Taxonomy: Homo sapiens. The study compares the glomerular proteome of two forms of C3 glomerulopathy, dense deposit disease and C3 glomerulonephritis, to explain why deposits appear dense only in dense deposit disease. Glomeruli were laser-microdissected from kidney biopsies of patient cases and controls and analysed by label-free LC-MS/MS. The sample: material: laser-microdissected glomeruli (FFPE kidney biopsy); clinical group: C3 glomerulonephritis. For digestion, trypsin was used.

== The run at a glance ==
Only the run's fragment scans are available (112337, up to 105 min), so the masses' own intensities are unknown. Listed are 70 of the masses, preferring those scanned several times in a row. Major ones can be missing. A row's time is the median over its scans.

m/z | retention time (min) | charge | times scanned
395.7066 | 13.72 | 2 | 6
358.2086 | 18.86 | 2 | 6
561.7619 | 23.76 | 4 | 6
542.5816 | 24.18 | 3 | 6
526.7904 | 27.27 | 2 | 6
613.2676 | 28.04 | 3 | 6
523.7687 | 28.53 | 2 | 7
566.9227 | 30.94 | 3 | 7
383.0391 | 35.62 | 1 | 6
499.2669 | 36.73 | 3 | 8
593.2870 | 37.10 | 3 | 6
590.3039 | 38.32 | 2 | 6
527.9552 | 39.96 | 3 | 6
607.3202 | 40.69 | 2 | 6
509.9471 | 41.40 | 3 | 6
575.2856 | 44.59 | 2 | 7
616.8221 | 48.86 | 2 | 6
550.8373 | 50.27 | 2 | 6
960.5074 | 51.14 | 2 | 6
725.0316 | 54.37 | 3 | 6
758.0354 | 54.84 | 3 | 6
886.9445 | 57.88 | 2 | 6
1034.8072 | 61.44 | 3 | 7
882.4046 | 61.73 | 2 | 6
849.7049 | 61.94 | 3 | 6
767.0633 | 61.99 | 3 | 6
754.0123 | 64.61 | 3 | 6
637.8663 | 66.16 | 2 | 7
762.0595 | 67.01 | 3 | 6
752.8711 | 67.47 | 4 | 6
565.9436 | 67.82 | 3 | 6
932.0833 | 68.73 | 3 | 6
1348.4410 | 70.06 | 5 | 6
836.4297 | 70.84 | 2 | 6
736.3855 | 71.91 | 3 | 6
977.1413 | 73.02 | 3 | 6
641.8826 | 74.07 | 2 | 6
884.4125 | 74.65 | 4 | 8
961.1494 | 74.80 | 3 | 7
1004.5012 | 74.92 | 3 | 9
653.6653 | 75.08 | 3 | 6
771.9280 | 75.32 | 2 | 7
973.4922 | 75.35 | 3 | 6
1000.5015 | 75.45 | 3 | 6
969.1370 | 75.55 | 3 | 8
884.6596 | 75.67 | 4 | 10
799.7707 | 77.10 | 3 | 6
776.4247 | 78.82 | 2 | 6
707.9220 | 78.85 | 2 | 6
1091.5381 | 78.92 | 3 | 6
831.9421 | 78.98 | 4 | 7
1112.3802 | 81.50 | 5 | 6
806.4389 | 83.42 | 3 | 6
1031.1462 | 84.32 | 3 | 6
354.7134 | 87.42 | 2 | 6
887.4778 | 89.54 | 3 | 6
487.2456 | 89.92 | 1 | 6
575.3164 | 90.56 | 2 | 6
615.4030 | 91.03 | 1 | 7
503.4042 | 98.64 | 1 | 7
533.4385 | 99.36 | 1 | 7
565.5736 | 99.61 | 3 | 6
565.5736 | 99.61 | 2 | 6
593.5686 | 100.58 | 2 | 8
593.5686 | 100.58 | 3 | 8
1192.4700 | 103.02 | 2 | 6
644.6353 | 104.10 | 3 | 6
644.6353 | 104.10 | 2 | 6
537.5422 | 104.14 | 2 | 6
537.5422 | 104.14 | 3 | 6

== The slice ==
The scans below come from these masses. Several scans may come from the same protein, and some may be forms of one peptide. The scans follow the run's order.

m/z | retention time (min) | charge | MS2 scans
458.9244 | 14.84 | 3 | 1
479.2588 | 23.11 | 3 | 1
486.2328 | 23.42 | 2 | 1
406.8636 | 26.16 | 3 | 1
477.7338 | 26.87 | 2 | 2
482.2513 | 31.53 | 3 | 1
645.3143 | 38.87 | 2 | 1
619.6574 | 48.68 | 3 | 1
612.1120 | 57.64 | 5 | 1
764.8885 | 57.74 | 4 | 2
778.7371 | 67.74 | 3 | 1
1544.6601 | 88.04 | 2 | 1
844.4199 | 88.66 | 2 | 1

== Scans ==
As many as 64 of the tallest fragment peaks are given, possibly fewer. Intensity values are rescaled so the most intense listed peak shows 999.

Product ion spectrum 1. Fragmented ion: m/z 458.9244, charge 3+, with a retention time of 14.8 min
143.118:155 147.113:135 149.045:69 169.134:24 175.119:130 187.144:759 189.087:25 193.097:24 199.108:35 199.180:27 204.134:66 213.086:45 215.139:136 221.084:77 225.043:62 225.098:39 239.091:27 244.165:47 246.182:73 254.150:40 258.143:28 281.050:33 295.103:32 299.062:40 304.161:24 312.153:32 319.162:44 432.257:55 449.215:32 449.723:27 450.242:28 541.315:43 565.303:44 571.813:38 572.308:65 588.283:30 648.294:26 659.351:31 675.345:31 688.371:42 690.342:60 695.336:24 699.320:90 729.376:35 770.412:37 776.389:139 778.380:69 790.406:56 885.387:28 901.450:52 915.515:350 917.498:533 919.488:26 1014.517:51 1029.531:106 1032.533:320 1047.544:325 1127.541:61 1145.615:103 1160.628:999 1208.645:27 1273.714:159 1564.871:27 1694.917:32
Peak labels: y1 at 147.113, a2 at 187.144, b2 at 215.139, internal-K[Methyl]T at 244.165, y3 at 432.257, y9-H2O++ at 571.813, y9-NH3++ at 572.308, y5 at 675.345, y6 at 776.389, y8-H2O at 1029.531, y8 at 1047.544, y9 at 1160.628, y10 at 1273.714
Plausible peptides:
  TLIEK[Methyl]TNEERK - 80%
  TLIE[Methyl]KTNEERK - 10%
The fragments leave the site open.
From: Clusterin (CLU, P10909)

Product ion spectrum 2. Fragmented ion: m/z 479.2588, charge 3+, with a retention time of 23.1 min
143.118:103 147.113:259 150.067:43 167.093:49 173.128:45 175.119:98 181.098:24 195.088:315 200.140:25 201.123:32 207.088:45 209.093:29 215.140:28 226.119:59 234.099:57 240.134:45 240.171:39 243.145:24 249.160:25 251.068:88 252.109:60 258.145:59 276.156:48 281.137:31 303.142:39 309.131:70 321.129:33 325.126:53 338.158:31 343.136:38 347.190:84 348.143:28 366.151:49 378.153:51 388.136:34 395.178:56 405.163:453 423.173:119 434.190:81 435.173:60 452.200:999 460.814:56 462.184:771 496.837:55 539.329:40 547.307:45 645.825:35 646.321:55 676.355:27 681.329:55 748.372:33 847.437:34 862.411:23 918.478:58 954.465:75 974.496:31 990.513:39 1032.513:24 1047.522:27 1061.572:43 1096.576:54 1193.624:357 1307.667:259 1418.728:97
Peak labels: y1 at 147.113, b2-NH3 at 226.119, b2 at 243.145, y2-H2O at 258.145, y2 at 276.156, y3 at 347.190, y5 at 547.307, y11-NH3++ at 645.825, y11-NH3++ 13C at 646.321, y6 at 676.355, internal-PK[Methyl]FMET at 748.372, y8 at 954.465, b8 at 990.513, y9 at 1096.576, y10 at 1193.624, y11 at 1307.667
Plausible peptides:
  KNPK[Methyl]FMETVAEK - 90%
From: Clusterin (CLU, P10909)

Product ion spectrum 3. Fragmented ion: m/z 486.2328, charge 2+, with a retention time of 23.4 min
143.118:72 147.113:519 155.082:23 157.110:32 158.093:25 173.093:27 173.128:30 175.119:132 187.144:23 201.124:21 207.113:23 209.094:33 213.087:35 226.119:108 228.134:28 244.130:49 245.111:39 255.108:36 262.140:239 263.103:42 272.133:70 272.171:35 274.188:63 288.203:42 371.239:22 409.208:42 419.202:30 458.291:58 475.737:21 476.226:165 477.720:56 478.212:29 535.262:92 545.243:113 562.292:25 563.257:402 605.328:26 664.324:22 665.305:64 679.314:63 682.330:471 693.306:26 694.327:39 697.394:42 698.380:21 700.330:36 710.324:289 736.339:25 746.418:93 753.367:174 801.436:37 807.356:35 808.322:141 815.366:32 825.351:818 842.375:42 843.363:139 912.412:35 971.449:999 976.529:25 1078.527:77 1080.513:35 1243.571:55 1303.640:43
Peak labels: y1 at 147.113, y2-H2O at 244.130, y2-NH3 at 245.111, b2-NH3 at 255.108, y2 at 262.140, internal-DF at 263.103, b2 at 272.133, y3 at 409.208, b3 at 419.202, b4 at 476.226, prec-NH3++ at 477.720, a5 at 535.262, b5-H2O at 545.243, b5 at 563.257, a6 at 682.330, y6 at 700.330, b6 at 710.324, b7-NH3 at 808.322, b7 at 825.351
Plausible peptides:
  RDFGSFDK - 99%
From: Superoxide dismutase [Mn], mitochondrial (SOD2, P04179)

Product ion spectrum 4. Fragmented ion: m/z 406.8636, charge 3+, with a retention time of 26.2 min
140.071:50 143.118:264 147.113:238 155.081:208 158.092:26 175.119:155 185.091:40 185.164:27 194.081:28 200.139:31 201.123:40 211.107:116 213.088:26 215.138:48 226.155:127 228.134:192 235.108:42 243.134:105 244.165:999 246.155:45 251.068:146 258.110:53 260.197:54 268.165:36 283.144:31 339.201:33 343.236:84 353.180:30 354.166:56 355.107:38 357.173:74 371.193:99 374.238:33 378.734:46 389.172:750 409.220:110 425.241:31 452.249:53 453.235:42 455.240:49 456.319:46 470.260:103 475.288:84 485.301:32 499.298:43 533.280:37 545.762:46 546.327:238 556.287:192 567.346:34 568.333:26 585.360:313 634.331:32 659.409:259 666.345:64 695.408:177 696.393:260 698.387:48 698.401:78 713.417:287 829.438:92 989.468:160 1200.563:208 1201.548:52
Peak labels: y1-NH3 at 158.092, y1 at 175.119, b2-NH3 at 213.088, y2 at 246.155, y3 at 409.220, y8++ at 545.762, y4 at 556.287, y5 at 698.401, y6 at 829.438, y7 at 989.468
Plausible peptides:
  QTC[Carbamidomethyl]MK[Methyl]FYAR - 40%
From: Clusterin (CLU, P10909), if the peptide is right

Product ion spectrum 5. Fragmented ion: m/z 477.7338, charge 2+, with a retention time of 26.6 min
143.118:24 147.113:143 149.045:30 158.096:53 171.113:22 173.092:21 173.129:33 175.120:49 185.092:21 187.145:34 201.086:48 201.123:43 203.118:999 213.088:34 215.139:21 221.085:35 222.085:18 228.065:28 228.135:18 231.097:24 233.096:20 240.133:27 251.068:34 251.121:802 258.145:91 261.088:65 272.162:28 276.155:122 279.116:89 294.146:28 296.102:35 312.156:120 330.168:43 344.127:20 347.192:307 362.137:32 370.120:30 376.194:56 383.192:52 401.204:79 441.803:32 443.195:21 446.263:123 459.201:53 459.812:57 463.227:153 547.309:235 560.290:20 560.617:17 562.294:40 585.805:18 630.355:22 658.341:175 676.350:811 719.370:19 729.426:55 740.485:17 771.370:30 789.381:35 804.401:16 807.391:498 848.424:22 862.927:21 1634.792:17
Against scan 2, this peptide measures about 481.30 Da lighter. The peaks in common include that scan's y1, y2, y3, y5 and y6.
Peak labels: internal-VA-CO at 143.118, y1 at 147.113, internal-VA at 171.113, internal-AE-CO at 173.092, internal-TV-CO at 173.129, internal-AE at 201.086, internal-TV at 201.123, internal-ET-H2O at 213.088, internal-ET at 231.097, internal-ME-CO at 233.096, a2 at 251.121, y2-H2O at 258.145, internal-ME at 261.088, internal-TVA at 272.162, y2 at 276.155, b2 at 279.116, y3-NH3 at 330.168, internal-MET-H2O at 344.127, y3 at 347.192, internal-MET at 362.137, internal-ETVA at 401.204, y4 at 446.263, y5 at 547.309, y6-H2O at 658.341, y6 at 676.350, y7-H2O at 789.381, y7 at 807.391
Plausible peptides:
  FMETVAEK - 99%
From: Clusterin (CLU, P10909)

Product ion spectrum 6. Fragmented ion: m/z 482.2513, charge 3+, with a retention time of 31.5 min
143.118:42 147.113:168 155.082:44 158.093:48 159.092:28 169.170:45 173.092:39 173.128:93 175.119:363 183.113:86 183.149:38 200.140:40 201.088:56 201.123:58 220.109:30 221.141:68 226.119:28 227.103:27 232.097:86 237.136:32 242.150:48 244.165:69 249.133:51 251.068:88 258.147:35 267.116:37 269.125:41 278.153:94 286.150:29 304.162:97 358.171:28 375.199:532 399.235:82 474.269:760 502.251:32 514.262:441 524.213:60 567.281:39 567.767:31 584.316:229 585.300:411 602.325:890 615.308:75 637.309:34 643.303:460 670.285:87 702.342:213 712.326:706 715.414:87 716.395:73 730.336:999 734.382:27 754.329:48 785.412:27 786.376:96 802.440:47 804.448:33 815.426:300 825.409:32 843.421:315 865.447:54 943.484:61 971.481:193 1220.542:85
Peak labels: y1-NH3 at 158.093, internal-AE-CO at 173.092, internal-SL-CO at 173.128, y1 at 175.119, internal-SL-H2O at 183.113, internal-AE at 201.088, internal-SL at 201.123, internal-LQ at 242.150, b2-NH3 at 269.125, b2 at 286.150, y2 at 304.162, y3-NH3 at 358.171, y3 at 375.199, b3 at 399.235, y4 at 474.269, b4 at 514.262, y5-H2O at 584.316, y5-NH3 at 585.300, y5 at 602.325, a5 at 615.308, b5 at 643.303, a6 at 702.342, b6-H2O at 712.326, y6 at 715.414, b6 at 730.336, y7-NH3 at 785.412, y7 at 802.440, a7 at 815.426, b7-H2O at 825.409, b7 at 843.421, a8 at 943.484, b8 at 971.481
Plausible peptides:
  RELDESLQVAER - 99%
From: Clusterin (CLU, P10909)

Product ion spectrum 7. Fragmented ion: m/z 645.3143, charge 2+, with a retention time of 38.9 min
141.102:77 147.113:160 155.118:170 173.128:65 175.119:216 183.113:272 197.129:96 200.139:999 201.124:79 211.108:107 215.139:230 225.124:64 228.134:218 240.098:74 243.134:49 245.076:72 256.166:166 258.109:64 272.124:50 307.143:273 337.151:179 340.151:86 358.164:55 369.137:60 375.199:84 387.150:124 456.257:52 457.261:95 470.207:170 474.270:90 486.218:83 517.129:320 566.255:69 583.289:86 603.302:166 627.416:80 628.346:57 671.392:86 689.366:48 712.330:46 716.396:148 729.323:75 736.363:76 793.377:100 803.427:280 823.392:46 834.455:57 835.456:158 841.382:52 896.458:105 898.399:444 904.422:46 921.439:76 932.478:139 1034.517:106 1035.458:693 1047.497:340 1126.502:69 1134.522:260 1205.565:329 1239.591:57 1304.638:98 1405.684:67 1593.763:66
Compared with scan 6, this peptide measures about 155.12 Da lighter. Recurring here: that scan's y1, y3 and y4.
Peak labels: y1 at 175.119, a2 at 215.139, b2-H2O at 225.124, b2 at 243.134, b3-H2O at 340.151, b3 at 358.164, y3 at 375.199, y4-H2O at 456.257, y4 at 474.270, y6 at 716.396, y7 at 803.427, b8-NH3 at 898.399, y8 at 932.478, y9 at 1047.497
Plausible peptides:
  ELDESLQ[Deamidated]VAER - 99%
From: Clusterin (CLU, P10909)

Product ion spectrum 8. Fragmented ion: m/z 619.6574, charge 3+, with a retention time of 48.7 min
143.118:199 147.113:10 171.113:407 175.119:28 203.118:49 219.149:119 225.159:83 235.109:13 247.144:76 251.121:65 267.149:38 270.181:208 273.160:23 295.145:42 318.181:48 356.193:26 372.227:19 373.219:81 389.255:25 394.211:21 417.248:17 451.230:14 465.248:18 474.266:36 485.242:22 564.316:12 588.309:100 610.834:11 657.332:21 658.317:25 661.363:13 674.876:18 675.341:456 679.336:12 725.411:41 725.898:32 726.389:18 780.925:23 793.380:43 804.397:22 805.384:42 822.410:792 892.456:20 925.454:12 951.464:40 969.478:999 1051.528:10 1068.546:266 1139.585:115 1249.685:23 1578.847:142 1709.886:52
Peak labels: -
Plausible peptides: none found

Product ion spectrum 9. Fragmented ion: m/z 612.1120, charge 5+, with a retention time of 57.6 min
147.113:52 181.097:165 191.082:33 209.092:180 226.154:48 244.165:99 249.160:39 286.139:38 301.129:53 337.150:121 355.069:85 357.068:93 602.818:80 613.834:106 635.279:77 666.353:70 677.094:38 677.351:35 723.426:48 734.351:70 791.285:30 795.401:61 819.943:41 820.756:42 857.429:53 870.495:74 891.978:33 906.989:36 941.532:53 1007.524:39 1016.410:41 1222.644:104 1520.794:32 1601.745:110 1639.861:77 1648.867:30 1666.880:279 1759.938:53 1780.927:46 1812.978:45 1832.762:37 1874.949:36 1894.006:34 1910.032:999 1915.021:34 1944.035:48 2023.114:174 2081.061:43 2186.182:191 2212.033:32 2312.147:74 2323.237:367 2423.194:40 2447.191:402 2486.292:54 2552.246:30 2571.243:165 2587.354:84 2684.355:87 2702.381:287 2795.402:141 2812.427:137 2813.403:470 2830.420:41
Peak labels: y1 at 147.113, b2-H2O at 209.092, y2-H2O at 226.154, y2 at 244.165, internal-YH at 301.129, b3-H2O at 337.150, y14++ at 906.989, b8-H2O at 1016.410, y13-NH3 at 1648.867, y14 at 1812.978, y15 at 1910.032, y16 at 2023.114, y17 at 2186.182, y18 at 2323.237, y19 at 2486.292, y20 at 2587.354, y21-H2O at 2684.355, y21 at 2702.381, y22-H2O at 2812.427, y22 at 2830.420
Plausible peptides:
  EPQDTYHYLPFSLPHRRPHFFFPK - 90%
From: Clusterin (CLU, P10909)

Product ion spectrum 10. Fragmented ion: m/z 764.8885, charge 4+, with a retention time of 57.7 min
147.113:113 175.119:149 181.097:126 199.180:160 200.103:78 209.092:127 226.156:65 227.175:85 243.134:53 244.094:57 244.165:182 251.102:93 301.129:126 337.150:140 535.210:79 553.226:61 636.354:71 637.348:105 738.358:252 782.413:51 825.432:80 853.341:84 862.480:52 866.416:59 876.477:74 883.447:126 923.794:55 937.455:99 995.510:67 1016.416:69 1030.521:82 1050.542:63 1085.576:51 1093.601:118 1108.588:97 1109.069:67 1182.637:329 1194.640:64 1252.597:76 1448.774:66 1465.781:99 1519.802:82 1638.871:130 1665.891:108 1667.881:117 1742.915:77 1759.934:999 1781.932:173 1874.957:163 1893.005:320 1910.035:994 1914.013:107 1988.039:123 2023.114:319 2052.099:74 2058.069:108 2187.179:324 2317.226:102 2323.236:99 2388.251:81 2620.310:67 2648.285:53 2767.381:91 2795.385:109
The same neutral mass as scan 9, in a different charge state and at about the same time. Recurring here: that scan's y1, y2, y15, y16 and y18.
Peak labels: y1 at 147.113, b2-H2O at 209.092, y2-H2O at 226.156, y2 at 244.165, b3-H2O at 337.150, b5-H2O at 553.226, y15+++ at 637.348, b7-H2O at 853.341, b8-H2O at 1016.416, y17++ at 1093.601, y11-NH3 at 1448.774, y11 at 1465.781, y13 at 1665.891, y15-NH3 at 1893.005, y15 at 1910.035, y16 at 2023.114, y18 at 2323.236, b21-H2O at 2648.285, b22-H2O at 2795.385
Plausible peptides:
  EPQDTYHYLPFSLPHRRPHFFFPK - 90%
From: Clusterin (CLU, P10909)

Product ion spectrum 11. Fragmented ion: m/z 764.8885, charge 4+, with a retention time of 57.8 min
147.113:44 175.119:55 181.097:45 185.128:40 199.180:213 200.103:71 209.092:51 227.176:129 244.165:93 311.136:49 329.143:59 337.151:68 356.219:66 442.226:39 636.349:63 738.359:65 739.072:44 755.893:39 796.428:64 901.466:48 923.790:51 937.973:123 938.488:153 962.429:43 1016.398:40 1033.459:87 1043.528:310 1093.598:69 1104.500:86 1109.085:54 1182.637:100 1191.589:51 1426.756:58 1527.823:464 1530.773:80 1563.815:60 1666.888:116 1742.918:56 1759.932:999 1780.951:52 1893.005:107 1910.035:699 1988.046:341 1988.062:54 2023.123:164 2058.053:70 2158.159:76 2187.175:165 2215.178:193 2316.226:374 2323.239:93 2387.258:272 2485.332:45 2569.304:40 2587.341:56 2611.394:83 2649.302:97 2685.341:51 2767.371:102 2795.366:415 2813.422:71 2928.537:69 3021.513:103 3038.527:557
The same precursor as scan 10 and at about the same time. Recurring here: that scan's y1, y2, y15, y16, y17++ and y18.
Peak labels: y1 at 147.113, b2-H2O at 209.092, y2 at 244.165, b3-H2O at 337.151, y21+++ at 901.466, y17++ at 1093.598, y15-NH3 at 1893.005, y15 at 1910.035, y16 at 2023.123, y18 at 2323.239, y20 at 2587.341, b21-NH3 at 2649.302, y21-NH3 at 2685.341, b22-H2O at 2795.366
Plausible peptides:
  EPQDTYHYLPFSLPHRRPHFFFPK - 90%
From: Clusterin (CLU, P10909)
Likely interfering peptide: LLEAQIATGGIIDPVHSHRVPVDVAYQR/4 at m/z 764.42, with y1 at 175.119, b2 at 227.176, b3 at 356.219, y5 at 636.349, y12 at 1426.756, y13 at 1563.815, y15 at 1759.932, y17 at 1988.046, y19 at 2158.159, y20 at 2215.178, y21 at 2316.226, y22 at 2387.258

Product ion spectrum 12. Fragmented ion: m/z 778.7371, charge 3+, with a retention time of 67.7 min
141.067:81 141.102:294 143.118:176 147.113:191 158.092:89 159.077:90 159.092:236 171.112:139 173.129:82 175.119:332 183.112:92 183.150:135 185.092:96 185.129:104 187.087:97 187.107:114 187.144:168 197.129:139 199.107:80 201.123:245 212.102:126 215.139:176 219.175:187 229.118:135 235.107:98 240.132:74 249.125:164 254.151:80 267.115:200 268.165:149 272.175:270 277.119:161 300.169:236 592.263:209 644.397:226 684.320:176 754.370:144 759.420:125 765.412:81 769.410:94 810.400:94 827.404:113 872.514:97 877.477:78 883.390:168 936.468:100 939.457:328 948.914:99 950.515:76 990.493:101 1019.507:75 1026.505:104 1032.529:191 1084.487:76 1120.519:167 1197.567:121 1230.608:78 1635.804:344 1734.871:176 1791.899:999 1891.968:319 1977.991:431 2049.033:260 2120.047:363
Peak labels: y1-NH3 at 158.092, imm. W at 159.092, y1 at 175.119, a2 at 187.144, b2-H2O at 197.129, b2 at 215.139, b3-H2O at 268.165, y13++ at 754.370, y14 at 1635.804, y15 at 1734.871, y16 at 1791.899, y18 at 1977.991, y19 at 2049.033
Plausible peptides:
  LTAASVGVQGSGWGWLGFNK[Methyl]ER - 30%
  LTAASVGVQGSGWGWLGFNKE[Methyl]R - 5%
The fragments leave the site open.
From: Superoxide dismutase [Mn], mitochondrial (SOD2, P04179), if the peptide is right

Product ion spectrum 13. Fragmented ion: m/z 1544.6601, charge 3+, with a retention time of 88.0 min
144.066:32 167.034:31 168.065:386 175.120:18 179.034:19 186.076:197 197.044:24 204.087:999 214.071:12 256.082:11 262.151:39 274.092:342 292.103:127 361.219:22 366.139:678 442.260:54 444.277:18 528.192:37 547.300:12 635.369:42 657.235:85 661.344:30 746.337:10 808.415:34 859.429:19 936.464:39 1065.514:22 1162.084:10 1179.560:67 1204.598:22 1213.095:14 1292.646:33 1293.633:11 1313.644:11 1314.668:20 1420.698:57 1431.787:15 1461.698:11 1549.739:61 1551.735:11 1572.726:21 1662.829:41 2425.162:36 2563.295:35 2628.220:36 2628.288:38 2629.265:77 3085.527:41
Peak labels: HexNAc fragment oxonium at 144.066, HexNAc-2H2O oxonium at 168.065, y1 at 175.120, HexNAc-H2O oxonium at 186.076, HexNAc oxonium at 204.087, y2 at 262.151, NeuAc-H2O oxonium at 274.092, NeuAc oxonium at 292.103, y3 at 361.219, HexHexNAc oxonium at 366.139, Hex2HexNAc oxonium at 528.192, y4 at 547.300, HexHexNAcNeuAc oxonium at 657.235, y5 at 661.344, b7-NH3 at 746.337, y6 at 808.415, b8-NH3 at 859.429, y7 at 936.464, y8 at 1065.514, y9 at 1179.560, Y0++ at 1213.095, y10 at 1292.646, y11 at 1420.698, y12 at 1549.739, y13 at 1662.829, Y0 at 2425.162, Y1 at 2628.288
Plausible peptides:
  M[Oxidation]LN[Glycan:HexNAc4Hex5NeuAc2]TSSLLEQLNEQFNWVSR picked at isotope +2 - 90%
From: Clusterin (CLU, P10909)

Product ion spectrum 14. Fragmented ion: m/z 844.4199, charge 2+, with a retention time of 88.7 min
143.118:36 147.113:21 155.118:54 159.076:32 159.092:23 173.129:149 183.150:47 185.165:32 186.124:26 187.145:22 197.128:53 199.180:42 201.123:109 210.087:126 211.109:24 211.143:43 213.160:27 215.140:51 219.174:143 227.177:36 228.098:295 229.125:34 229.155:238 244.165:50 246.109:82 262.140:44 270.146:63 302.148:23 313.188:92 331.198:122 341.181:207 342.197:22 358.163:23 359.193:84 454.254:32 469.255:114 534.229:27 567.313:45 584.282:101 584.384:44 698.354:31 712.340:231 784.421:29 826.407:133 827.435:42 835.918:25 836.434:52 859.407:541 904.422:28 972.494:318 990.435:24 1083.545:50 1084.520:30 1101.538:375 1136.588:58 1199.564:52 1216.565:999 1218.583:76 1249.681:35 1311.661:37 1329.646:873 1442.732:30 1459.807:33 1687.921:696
Peak labels: b2 at 159.076, internal-SI-CO at 173.129, internal-II-CO at 199.180, internal-SI at 201.123, internal-II at 227.177, b3-H2O at 228.098, b3 at 246.109, a4 at 331.198, b4-H2O at 341.181, internal-IDE at 358.163, b4 at 359.193, y3 at 469.255, y4 at 584.282, y5 at 712.340, y6 at 859.407, y7 at 972.494, y8 at 1101.538, y9 at 1216.565, y10 at 1329.646, y11 at 1442.732
Plausible peptides:
  ASSIIDELFQDRFF - 99%
From: Clusterin (CLU, P10909)

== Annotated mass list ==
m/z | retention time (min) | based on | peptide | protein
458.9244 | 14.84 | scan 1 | TLIEK[Methyl]TNEERK (site uncertain) | CLU
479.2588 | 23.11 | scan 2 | KNPK[Methyl]FMETVAEK | CLU
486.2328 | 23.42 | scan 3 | RDFGSFDK | SOD2
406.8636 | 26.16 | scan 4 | QTC[Carbamidomethyl]MK[Methyl]FYAR (only a guess) | CLU, if the peptide is right
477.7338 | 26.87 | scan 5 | FMETVAEK | CLU
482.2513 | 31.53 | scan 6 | RELDESLQVAER | CLU
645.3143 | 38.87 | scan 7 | ELDESLQ[Deamidated]VAER | CLU
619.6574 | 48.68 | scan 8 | no label | -
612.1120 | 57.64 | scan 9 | EPQDTYHYLPFSLPHRRPHFFFPK | CLU
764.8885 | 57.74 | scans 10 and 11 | EPQDTYHYLPFSLPHRRPHFFFPK | CLU
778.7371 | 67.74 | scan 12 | LTAASVGVQGSGWGWLGFNK[Methyl]ER (only a guess) | SOD2, if the peptide is right
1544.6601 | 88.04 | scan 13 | M[Oxidation]LN[Glycan:HexNAc4Hex5NeuAc2]TSSLLEQLNEQFNWVSR picked at isotope +2 | CLU
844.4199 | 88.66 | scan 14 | ASSIIDELFQDRFF | CLU

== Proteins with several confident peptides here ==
- Scans 1, 2, 5, 6, 7, 9, 10, 11, 13 and 14: 8 peptides of Clusterin (CLU, P10909). These scans cover residues 58-68, 183-196, 199-222, 325-336, 352-371 and 426-437 of its 449 residues. Scan 4 may belong here too.